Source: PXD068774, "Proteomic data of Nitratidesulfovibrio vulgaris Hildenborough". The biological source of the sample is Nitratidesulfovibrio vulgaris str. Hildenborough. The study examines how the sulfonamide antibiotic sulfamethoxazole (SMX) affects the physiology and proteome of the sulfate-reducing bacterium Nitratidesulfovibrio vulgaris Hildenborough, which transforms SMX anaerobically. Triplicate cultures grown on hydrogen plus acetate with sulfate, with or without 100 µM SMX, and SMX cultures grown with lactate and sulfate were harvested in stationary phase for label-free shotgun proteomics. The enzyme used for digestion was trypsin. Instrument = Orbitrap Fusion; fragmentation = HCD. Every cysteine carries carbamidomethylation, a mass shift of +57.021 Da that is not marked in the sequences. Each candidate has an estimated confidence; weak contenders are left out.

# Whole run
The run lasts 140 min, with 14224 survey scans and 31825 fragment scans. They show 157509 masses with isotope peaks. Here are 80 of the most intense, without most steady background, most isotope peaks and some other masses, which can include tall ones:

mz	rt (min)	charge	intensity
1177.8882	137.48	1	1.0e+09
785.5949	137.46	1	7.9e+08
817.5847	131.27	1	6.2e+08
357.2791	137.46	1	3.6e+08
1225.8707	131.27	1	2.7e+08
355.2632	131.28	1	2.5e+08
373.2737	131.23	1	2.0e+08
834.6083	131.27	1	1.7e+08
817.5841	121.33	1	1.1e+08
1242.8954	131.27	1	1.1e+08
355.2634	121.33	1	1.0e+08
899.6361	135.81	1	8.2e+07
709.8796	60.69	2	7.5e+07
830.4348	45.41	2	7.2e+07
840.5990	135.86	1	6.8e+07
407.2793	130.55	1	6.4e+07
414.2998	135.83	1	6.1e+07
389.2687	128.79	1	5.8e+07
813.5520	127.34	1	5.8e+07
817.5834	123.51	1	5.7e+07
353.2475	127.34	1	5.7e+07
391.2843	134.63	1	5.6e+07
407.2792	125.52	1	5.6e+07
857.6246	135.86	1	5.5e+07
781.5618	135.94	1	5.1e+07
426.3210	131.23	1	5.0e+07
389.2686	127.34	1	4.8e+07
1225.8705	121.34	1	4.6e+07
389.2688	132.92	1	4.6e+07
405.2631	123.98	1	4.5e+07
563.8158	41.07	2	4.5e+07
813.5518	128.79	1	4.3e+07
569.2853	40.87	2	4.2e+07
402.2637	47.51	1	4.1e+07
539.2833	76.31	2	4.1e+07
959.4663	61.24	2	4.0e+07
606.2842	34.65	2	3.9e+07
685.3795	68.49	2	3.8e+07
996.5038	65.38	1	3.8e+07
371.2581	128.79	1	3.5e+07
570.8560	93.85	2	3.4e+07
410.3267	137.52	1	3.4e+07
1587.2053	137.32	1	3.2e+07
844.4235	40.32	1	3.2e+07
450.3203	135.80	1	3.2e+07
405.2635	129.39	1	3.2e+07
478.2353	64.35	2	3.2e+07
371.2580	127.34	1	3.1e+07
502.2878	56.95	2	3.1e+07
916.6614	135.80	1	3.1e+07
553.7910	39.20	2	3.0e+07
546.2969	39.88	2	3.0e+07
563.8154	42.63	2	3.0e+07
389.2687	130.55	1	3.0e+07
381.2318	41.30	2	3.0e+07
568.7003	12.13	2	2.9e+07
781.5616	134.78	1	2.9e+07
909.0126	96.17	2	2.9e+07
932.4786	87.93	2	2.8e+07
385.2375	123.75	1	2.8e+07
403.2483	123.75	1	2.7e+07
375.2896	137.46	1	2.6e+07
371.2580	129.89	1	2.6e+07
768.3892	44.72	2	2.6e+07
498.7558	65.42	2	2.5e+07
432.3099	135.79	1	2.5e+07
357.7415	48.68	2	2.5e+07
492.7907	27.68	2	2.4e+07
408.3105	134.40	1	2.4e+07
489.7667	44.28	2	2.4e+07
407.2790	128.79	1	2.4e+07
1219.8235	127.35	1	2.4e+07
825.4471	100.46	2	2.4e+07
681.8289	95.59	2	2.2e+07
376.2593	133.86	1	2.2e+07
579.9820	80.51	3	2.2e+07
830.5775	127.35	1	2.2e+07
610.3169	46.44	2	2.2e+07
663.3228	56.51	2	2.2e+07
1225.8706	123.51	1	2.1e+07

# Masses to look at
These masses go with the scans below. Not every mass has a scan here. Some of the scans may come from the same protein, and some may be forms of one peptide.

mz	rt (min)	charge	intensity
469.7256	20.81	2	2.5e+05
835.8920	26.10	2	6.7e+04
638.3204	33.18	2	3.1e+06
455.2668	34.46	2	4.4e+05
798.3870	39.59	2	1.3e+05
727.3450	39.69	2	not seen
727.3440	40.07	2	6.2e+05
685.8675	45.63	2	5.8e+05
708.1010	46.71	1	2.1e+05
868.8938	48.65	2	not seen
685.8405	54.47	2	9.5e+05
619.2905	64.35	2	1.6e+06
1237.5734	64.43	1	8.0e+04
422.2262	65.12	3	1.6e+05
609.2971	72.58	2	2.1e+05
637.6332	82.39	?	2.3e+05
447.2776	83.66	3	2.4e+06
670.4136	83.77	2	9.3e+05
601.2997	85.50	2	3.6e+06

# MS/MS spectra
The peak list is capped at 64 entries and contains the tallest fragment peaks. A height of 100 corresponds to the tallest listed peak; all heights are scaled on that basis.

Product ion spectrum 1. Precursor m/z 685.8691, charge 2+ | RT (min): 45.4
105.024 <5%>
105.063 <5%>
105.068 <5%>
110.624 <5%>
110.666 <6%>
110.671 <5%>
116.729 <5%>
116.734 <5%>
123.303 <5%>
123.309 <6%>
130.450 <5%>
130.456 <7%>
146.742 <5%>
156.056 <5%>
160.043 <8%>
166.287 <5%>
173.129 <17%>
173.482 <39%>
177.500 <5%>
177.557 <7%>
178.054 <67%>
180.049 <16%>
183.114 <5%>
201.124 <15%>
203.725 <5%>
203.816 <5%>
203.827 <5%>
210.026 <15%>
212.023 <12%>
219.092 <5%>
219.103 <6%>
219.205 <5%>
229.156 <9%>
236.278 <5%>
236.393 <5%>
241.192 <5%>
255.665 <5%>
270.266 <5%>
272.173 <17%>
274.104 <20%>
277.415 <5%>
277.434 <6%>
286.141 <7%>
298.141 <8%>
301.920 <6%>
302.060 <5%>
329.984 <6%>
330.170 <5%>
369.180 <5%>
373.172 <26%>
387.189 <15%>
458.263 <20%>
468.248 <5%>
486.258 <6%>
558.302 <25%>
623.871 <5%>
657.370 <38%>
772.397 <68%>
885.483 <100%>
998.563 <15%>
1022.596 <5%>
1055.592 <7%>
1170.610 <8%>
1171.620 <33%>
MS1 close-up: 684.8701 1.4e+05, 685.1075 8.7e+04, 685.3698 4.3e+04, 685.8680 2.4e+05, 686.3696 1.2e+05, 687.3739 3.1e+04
Fragment assignments: 272.173: y2, 558.302: y5, 657.370: y6, 772.397: y7, 885.483: y8, 998.563: y9, 1055.592: y10, 1170.610: y11, 201.124: b2, 373.172: b4, 486.258: b5, 183.114: b2-H2O, 298.141: b3-H2O, 468.248: b5-H2O, 173.129: a2, 458.263: a5, 274.104: internal-TDG, 286.141: internal-DGI, 387.189: internal-TDGI
Assignment: VTDGIIDVTANPR, very strong, 99%

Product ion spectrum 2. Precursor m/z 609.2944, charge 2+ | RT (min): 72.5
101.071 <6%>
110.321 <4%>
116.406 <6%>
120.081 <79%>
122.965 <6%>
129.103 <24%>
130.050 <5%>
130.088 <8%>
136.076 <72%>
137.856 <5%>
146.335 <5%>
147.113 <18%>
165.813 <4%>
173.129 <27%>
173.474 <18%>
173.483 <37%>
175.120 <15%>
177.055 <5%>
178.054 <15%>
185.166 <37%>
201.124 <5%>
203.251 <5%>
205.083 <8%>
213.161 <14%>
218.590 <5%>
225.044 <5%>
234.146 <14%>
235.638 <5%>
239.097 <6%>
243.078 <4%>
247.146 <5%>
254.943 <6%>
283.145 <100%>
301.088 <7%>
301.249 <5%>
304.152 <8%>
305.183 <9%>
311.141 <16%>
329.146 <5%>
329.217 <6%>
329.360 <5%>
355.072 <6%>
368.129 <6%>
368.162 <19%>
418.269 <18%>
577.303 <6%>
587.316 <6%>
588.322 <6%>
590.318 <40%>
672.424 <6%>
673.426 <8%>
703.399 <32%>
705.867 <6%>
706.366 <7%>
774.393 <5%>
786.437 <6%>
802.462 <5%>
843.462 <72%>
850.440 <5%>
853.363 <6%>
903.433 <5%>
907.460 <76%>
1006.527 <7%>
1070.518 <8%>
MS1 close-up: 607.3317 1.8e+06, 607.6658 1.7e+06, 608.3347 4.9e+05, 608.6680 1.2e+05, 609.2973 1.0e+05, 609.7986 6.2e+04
Fragment assignments: 147.113: y1, 234.146: y2, 305.183: y3, 418.269: y4, 590.318: y6, 703.399: y7, 850.440: y8, 907.460: y9, 1070.518: y10, 311.141: b2, 368.162: b3, 129.103: y1-H2O, 130.088: y1-NH3, 786.437: y8-CH4SO, 843.462: y9-CH4SO, 1006.527: y10-CH4SO, 283.145: a2, 577.303: p-CH4SO 2+, 368.129: internal-YGM[+15.9949], 120.081: imm. F, 136.076: imm. Y
Assignment: FYGM[+15.9949]LGDLASK, very strong, 99%

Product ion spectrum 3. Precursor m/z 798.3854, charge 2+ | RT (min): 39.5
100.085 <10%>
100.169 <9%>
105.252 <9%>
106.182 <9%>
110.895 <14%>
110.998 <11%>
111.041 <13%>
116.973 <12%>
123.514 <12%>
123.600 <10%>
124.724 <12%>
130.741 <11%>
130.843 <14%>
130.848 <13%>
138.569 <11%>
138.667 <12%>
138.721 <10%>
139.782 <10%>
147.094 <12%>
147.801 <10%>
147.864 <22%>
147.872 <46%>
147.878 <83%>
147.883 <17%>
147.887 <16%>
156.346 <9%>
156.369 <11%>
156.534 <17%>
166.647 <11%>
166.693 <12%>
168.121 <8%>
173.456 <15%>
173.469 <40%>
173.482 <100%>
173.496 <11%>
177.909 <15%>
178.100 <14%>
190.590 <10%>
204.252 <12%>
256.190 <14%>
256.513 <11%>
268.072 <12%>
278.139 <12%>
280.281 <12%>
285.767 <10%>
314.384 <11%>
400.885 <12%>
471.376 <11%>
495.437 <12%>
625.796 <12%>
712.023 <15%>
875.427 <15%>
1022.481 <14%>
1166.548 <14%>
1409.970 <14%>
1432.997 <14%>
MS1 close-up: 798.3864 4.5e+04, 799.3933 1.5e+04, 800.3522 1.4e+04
Fragment assignments: 875.427: y8, 1022.481: y9, 1166.548: y11, 625.796: y12-NH3 2+
Assignment: LSAGTGSFETGANVER, weak, 60%

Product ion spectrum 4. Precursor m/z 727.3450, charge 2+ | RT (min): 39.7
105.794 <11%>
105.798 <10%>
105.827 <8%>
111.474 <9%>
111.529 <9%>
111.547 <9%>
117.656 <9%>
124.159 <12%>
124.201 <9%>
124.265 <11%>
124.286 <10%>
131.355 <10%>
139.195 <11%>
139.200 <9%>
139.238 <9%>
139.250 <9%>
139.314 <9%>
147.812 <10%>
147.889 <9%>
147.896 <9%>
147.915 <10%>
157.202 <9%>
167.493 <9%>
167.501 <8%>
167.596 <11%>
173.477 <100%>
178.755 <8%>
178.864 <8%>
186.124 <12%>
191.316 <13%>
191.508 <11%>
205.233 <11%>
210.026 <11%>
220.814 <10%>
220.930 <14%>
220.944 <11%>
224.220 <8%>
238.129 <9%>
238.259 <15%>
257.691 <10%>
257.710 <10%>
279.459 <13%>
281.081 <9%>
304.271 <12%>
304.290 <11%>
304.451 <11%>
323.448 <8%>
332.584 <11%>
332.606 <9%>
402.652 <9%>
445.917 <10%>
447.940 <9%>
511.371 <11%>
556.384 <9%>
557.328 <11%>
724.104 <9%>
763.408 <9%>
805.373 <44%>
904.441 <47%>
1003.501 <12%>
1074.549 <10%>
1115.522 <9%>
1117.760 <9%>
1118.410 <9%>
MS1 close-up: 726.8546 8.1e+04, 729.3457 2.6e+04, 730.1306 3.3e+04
Fragment assignments: 805.373: y7, 904.441: y8, 1003.501: y9, 1074.549: y10
Assignment: YDTAVVSEDDLAR, strong, 90%

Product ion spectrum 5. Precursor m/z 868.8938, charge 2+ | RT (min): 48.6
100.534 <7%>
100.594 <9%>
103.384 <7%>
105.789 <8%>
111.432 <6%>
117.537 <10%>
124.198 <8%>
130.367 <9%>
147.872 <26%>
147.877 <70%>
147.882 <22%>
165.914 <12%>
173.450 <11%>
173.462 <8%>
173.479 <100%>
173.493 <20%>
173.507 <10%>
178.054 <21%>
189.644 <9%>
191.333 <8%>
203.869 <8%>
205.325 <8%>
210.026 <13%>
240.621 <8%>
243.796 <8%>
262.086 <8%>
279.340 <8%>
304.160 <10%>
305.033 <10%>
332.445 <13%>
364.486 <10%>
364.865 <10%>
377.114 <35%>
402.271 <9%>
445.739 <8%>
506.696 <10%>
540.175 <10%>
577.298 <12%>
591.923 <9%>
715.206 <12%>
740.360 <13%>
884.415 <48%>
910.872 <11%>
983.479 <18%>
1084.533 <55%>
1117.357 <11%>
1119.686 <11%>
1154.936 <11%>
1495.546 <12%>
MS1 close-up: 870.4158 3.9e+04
Fragment assignments: 577.298: y6, 740.360: y7, 884.415: y9, 983.479: y10, 1084.533: y11, 262.086: b2, 377.114: b3, 540.175: b4
Assignment: CTDYLTVSGYGQTSGK, very strong, 99%

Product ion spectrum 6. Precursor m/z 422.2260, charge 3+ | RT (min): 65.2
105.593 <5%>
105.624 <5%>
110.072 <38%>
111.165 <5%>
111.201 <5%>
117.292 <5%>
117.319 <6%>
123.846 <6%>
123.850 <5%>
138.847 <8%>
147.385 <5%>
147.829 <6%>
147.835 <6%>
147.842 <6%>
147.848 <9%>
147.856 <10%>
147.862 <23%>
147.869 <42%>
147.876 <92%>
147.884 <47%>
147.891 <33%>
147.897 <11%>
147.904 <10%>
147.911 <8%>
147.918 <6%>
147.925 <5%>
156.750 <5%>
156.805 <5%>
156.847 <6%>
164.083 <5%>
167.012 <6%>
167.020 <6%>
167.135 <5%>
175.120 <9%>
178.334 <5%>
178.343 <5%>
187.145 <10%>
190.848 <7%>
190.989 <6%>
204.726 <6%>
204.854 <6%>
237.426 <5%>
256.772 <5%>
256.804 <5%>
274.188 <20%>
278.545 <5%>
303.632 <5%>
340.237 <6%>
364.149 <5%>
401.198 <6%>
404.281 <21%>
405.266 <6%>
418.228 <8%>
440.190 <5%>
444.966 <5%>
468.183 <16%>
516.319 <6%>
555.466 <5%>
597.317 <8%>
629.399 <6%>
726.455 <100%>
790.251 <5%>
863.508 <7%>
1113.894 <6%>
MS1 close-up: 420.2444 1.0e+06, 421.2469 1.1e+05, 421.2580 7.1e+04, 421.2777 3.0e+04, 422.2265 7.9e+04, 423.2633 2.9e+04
Fragment assignments: 175.120: y1, 274.188: y2, 516.319: y4, 629.399: y5, 726.455: y6, 863.508: y7, 597.317: y11 2+, 110.072: imm. H
Assignment: ADGSAHPLLEVR, very strong, 99%

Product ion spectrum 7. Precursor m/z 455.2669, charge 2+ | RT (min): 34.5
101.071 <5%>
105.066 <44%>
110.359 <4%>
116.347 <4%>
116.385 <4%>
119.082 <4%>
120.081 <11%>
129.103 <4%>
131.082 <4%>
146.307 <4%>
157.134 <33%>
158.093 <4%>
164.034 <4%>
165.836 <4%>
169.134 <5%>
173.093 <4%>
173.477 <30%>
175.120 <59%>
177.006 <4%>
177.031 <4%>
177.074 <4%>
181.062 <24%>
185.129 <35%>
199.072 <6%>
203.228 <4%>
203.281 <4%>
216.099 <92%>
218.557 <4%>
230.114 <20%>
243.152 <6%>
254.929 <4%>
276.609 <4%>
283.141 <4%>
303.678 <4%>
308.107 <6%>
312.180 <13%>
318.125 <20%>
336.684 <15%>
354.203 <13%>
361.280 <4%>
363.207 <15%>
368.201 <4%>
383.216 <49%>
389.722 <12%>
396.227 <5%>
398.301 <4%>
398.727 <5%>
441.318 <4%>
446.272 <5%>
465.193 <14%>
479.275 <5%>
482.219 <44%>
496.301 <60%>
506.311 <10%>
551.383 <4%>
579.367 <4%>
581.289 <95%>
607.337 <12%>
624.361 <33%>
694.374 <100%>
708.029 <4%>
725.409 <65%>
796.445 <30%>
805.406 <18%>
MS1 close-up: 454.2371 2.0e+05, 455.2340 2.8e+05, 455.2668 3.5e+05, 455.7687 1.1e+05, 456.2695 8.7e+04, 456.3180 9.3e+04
Fragment assignments: 175.120: y1, 312.180: y2, 383.216: y3, 496.301: y4, 624.361: y5, 725.409: y6, 363.207: y6 2+, 796.445: y7, 398.727: y7 2+, 185.129: b2, 158.093: y1-NH3, 479.275: y4-NH3, 607.337: y5-NH3, 354.203: y6-H2O 2+, 389.722: y7-H2O 2+, 396.227: b4-H2O, 157.134: a2, 101.071: imm. Q
Assignment: LATQIAHR, very strong, 99%

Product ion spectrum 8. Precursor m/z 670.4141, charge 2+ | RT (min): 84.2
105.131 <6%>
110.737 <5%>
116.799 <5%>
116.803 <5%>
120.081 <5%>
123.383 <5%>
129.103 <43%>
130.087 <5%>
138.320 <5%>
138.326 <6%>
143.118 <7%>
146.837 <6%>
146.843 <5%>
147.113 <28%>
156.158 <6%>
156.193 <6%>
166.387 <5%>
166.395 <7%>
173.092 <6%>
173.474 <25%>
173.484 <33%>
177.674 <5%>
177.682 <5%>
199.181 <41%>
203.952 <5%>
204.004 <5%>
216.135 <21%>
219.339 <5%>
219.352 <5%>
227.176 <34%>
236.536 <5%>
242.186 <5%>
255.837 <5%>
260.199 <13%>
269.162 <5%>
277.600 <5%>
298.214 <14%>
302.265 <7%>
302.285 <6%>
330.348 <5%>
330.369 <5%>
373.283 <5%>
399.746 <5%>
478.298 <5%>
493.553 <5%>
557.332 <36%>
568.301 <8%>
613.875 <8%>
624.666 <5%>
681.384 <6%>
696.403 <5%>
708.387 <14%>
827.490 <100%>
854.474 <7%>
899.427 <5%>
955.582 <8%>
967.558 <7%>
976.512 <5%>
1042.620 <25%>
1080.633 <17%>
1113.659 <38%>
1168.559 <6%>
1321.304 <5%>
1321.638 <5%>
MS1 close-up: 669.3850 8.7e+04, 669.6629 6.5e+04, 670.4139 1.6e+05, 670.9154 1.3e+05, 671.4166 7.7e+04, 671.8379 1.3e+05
Fragment assignments: 147.113: y1, 260.199: y2, 373.283: y3, 827.490: y7, 955.582: y8, 478.298: y8 2+, 1042.620: y9, 1113.659: y10, 557.332: y10 2+, 613.875: y11 2+, 227.176: b2, 298.214: b3, 967.558: b9, 1080.633: b10, 129.103: y1-H2O, 130.087: y1-NH3, 242.186: y2-H2O, 199.181: a2, 216.135: internal-SK, 568.301: internal-PEEVL, 681.384: internal-PEEVLL
Assignment: LLASKPEEVLLK, very strong, 99%

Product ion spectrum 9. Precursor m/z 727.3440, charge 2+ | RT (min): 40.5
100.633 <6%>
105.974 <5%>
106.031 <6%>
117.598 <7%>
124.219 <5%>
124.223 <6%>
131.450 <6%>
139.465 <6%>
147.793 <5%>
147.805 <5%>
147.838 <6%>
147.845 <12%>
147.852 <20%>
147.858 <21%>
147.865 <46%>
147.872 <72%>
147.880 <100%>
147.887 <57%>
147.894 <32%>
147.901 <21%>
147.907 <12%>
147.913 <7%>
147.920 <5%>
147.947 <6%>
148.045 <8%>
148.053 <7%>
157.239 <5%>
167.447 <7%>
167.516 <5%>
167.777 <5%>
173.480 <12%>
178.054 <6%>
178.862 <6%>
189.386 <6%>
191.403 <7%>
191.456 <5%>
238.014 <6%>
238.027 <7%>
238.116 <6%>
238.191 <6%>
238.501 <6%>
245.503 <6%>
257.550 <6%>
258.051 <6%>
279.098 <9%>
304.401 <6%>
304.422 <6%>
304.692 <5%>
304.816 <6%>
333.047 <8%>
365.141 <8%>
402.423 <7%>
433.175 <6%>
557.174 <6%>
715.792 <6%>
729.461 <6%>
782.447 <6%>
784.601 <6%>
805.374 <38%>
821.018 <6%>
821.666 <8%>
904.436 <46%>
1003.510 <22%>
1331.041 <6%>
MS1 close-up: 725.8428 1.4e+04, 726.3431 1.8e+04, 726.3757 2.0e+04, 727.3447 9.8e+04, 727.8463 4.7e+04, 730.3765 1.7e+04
The same precursor as scan 4. The peaks in common include that scan's y7, y8 and y9.
Fragment assignments: 805.374: y7, 904.436: y8, 1003.510: y9, 279.098: b2, 433.175: b4-H2O
Assignment: YDTAVVSEDDLAR, strong, 90%

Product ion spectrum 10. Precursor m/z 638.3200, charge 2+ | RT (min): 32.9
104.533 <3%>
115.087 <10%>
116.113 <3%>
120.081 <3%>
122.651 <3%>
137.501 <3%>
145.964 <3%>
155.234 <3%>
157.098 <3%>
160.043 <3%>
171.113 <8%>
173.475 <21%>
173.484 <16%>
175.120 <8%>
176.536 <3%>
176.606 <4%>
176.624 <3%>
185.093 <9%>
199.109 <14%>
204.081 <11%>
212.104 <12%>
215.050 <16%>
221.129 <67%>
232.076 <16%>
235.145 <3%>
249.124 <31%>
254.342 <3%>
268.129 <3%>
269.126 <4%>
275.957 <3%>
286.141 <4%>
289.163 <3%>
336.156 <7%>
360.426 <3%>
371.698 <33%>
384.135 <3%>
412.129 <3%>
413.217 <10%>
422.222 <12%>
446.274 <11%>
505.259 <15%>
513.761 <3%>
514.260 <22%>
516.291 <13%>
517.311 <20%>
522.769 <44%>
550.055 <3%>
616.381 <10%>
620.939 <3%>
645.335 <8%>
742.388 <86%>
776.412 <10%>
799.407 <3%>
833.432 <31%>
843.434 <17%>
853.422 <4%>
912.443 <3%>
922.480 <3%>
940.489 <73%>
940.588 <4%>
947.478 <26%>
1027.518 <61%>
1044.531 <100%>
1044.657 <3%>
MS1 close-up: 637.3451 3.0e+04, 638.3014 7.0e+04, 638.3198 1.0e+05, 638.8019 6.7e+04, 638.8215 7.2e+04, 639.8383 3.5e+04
Fragment assignments: 175.120: y1, 289.163: y2, 516.291: y4, 645.335: y5, 742.388: y6, 371.698: y6 2+, 843.434: y7, 422.222: y7 2+, 940.489: y8, 1027.518: y9, 514.260: y9 2+, 249.124: b2, 336.156: b3, 413.217: y7-H2O 2+, 922.480: y8-H2O, 505.259: y9-H2O 2+, 221.129: a2, 157.098: internal-SP-CO, 171.113: internal-PT-CO, 185.093: internal-SP, 199.109: internal-PT, 268.129: internal-SPT-H2O, 286.141: internal-SPT, 120.081: imm. F
Assignment: TFSPTPENINR, very strong, 99%

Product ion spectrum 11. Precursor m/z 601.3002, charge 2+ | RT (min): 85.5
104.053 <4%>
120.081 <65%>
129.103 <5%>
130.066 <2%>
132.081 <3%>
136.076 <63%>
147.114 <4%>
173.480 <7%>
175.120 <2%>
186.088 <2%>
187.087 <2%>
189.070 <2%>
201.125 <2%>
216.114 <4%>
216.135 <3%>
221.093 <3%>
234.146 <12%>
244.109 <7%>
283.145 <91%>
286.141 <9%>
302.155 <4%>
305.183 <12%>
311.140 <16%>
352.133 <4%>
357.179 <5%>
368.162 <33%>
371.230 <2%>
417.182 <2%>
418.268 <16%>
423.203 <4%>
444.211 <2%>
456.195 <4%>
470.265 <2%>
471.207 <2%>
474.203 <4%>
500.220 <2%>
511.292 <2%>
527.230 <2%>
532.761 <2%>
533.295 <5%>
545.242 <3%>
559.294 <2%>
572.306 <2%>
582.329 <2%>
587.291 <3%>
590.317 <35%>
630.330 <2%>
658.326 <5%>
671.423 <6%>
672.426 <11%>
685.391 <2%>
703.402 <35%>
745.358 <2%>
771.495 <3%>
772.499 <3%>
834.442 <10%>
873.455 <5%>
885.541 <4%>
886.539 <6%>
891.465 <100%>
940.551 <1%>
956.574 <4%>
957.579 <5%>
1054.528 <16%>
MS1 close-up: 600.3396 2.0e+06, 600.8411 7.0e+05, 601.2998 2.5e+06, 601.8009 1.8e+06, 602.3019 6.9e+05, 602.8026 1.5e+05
Against scan 2, this peptide measures about 15.99 Da lighter. Recurring here: that scan's b2, b3, y1, y2, y3, y4, y6 and y7. Shifted by that mass: that scan's y8 to 834.442, y9 to 891.465, y10 to 1054.528.
Fragment assignments: 147.114: y1, 234.146: y2, 305.183: y3, 418.268: y4, 533.295: y5, 590.317: y6, 703.402: y7, 834.442: y8, 891.465: y9, 1054.528: y10, 311.140: b2, 368.162: b3, 129.103: y1-H2O, 216.135: y2-H2O, 572.306: y6-H2O, 685.391: y7-H2O, 873.455: y9-H2O, 283.145: a2, 189.070: internal-GM, 221.093: internal-YG, 286.141: internal-LGD, 302.155: internal-GML, 352.133: internal-YGM, 357.179: internal-GDLA, 417.182: internal-MLGD, 104.053: imm. M, 120.081: imm. F, 136.076: imm. Y
Assignment: FYGMLGDLASK, very strong, 99%

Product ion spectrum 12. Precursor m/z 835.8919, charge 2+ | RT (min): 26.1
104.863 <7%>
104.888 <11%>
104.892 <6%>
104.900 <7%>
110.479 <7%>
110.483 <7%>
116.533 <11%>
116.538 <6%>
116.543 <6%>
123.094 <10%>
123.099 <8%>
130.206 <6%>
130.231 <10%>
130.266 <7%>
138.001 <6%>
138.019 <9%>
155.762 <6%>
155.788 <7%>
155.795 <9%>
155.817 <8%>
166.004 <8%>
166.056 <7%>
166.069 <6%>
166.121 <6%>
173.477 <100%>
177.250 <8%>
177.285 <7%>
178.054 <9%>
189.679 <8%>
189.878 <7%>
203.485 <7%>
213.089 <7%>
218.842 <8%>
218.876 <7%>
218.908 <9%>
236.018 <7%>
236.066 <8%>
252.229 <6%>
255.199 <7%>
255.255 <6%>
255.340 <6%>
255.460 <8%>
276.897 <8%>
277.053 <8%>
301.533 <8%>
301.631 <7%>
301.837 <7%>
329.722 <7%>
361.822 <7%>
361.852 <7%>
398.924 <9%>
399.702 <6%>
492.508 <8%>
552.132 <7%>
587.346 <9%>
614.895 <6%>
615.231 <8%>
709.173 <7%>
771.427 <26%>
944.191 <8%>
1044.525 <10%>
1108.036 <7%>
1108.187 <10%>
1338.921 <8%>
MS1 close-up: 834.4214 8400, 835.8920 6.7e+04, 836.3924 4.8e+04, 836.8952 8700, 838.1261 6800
Fragment assignments: 587.346: y5, 771.427: y7, 1044.525: y10
Assignment: VADPDESADPSPTLEK, weak, 60%

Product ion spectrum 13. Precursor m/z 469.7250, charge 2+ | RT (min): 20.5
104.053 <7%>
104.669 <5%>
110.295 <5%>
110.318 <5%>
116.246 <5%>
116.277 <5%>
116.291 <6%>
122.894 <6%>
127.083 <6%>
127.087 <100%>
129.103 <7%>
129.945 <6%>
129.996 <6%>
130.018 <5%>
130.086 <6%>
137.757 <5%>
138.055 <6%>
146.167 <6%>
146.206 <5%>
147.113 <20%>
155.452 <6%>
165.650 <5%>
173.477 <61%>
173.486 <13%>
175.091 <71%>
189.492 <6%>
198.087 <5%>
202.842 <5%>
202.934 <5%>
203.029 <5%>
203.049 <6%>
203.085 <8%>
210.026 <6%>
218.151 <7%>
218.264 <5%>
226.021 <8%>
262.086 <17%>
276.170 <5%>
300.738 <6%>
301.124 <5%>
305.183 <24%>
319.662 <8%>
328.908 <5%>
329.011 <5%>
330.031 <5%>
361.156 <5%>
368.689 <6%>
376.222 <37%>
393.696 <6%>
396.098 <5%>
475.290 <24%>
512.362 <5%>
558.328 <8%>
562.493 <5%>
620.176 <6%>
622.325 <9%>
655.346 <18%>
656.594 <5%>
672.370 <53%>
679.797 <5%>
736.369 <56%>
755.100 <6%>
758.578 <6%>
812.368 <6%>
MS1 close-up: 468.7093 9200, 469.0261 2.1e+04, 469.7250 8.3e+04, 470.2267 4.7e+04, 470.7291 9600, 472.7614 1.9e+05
Fragment assignments: 147.113: y1, 218.151: y2, 305.183: y3, 376.222: y4, 475.290: y5, 622.325: y6, 736.369: y7, 368.689: y7 2+, 203.085: b2, 129.103: y1-H2O, 130.086: y1-NH3, 558.328: y6-CH4SO, 672.370: y7-CH4SO, 175.091: a2, 361.156: internal-NM[+15.9949]V, 104.053: imm. M
Assignment: AMNM[+15.9949]VASAK, very strong, 99%

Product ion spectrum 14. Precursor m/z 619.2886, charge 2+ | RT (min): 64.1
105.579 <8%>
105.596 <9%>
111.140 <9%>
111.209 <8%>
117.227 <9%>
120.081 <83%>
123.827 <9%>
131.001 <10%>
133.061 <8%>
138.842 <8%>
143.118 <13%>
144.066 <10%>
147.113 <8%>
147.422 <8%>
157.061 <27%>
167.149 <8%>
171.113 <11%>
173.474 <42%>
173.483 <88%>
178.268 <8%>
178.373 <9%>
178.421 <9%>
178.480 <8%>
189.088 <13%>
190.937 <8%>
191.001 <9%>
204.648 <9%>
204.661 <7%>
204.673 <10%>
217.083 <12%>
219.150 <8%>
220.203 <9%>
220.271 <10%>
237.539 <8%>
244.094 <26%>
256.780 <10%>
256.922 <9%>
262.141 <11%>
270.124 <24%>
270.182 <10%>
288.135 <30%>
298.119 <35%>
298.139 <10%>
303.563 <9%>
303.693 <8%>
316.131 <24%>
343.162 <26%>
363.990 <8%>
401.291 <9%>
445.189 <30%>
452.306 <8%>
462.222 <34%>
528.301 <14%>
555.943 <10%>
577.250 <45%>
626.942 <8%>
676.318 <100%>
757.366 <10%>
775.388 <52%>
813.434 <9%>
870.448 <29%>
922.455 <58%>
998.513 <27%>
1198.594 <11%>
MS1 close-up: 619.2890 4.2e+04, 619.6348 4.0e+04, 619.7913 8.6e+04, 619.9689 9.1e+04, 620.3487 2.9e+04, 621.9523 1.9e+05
Fragment assignments: 147.113: y1, 262.141: y2, 462.222: y4, 577.250: y5, 676.318: y6, 775.388: y7, 922.455: y8, 316.131: b2, 298.119: b2-H2O, 445.189: b3-H2O, 288.135: a2, 120.081: imm. F
Assignment: EWFVVDAEDK, very strong, 99%

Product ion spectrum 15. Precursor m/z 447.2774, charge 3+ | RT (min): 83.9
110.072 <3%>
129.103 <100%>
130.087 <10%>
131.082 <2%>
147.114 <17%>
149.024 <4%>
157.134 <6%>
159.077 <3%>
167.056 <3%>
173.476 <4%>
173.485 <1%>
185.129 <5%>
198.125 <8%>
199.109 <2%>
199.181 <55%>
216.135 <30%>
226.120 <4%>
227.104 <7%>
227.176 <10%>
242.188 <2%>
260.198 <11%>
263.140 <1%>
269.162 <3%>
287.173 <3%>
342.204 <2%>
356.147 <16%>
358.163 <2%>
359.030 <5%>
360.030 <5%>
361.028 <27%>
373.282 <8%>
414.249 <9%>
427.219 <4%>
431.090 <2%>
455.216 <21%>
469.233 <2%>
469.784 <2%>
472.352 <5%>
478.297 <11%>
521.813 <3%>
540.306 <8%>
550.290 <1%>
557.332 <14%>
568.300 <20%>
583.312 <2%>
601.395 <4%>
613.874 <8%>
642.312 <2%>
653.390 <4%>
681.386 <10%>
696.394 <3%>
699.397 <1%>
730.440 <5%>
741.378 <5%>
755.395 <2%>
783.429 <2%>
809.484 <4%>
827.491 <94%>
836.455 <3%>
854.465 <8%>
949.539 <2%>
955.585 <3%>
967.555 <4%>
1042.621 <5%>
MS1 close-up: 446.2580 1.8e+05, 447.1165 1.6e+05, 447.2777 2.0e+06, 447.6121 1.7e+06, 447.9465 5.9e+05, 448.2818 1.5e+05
Same neutral mass as scan 8, at another charge and at about the same time. The peaks in common include that scan's y2, y3, y7, y8, y8 2+, y9, y10 2+ and y11 2+.
Fragment assignments: 147.114: y1, 260.198: y2, 373.282: y3, 472.352: y4, 601.395: y5, 730.440: y6, 827.491: y7, 414.249: y7 2+, 955.585: y8, 478.297: y8 2+, 1042.621: y9, 521.813: y9 2+, 557.332: y10 2+, 613.874: y11 2+, 227.176: b2, 967.555: b9, 129.103: y1-H2O, 130.087: y1-NH3, 242.188: y2-H2O, 809.484: y7-H2O, 469.784: y8-NH3 2+, 949.539: b9-H2O, 199.181: a2, 131.082: internal-AS-CO, 157.134: internal-LA-CO, 159.077: internal-AS, 185.129: internal-LA, 198.125: internal-SK-H2O, 199.109: internal-PE-CO, 216.135: internal-SK, 227.104: internal-PE, 269.162: internal-ASK-H2O, 287.173: internal-ASK, 342.204: internal-EVL, 356.147: internal-PEE, 358.163: internal-EEV, 455.216: internal-PEEV, 568.300: internal-PEEVL, 681.386: internal-PEEVLL
Assignment: LLASKPEEVLLK, very strong, 99%

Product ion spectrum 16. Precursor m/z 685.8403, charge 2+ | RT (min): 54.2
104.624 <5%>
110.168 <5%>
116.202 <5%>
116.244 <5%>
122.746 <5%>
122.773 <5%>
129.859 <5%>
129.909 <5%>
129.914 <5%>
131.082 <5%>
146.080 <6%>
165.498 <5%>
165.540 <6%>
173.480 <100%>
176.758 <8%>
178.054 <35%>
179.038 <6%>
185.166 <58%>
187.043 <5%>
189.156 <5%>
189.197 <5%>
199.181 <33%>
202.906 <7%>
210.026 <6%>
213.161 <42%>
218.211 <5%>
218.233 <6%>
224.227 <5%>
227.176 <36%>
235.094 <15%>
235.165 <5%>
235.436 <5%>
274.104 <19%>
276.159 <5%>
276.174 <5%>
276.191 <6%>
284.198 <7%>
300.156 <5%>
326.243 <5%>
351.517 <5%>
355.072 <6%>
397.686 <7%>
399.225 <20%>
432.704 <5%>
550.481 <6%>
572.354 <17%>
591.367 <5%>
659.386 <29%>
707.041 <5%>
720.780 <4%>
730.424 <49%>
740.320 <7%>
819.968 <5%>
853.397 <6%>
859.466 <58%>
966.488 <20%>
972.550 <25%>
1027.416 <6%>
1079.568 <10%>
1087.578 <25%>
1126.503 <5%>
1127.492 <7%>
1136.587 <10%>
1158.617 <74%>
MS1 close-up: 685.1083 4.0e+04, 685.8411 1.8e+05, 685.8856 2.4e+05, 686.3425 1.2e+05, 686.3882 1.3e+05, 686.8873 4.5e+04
Fragment assignments: -
Assignment: no reliable match
Part of the spectrum fits: IVADLEASGQLVR, 2+, precursor 685.89. Ions: 213.161: b2, 284.198: b3, 399.225: b4, 572.354: y5, 659.386: y6, 730.424: y7, 859.466: y8, 972.550: y9, 1087.578: y10, 1158.617: y11

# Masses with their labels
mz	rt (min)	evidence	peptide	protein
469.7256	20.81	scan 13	AMNM[+15.9949]VASAK	atpG
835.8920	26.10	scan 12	VADPDESADPSPTLEK (uncertain)	Transcriptional regulator, Cro/CI family (Q72CY7), if the peptide is right
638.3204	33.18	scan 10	TFSPTPENINR	rplM
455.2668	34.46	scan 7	LATQIAHR	rplM
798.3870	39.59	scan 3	LSAGTGSFETGANVER (uncertain)	Transcriptional regulator, Cro/CI family (Q72CY7), if the peptide is right
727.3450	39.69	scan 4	YDTAVVSEDDLAR	Uncharacterized protein (Q725U2)
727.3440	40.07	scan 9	YDTAVVSEDDLAR	Uncharacterized protein (Q725U2)
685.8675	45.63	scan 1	VTDGIIDVTANPR	Uncharacterized protein (Q725U2)
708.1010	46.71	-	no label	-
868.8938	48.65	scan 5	CTDYLTVSGYGQTSGK	Uncharacterized protein (Q725U2)
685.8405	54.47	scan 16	no label	-
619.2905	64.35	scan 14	EWFVVDAEDK	rplM
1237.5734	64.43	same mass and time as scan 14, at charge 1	EWFVVDAEDK	rplM
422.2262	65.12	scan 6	ADGSAHPLLEVR	atpG
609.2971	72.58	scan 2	FYGM[+15.9949]LGDLASK	atpG
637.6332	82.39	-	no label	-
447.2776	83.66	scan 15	LLASKPEEVLLK	rplM
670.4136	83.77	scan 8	LLASKPEEVLLK	rplM
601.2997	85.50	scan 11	FYGMLGDLASK	atpG

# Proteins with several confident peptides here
- Scans 1, 4, 5 and 9: 3 peptides of Uncharacterized protein (DVU_3333, Q725U2). These scans cover residues 32-44, 52-64 and 69-84 of its 152 residues.
- Scans 2, 6, 11 and 13: 3 peptides of ATP synthase gamma chain (atpG, Q72E03). These scans cover residues 23-31 and 49-71 of its 291 residues.
- Scans 7, 8, 10, 14 and 15: 4 peptides of Large ribosomal subunit protein uL13 (rplM, Q728T4). These scans cover residues 3-23, 28-35 and 92-103 of its 144 residues.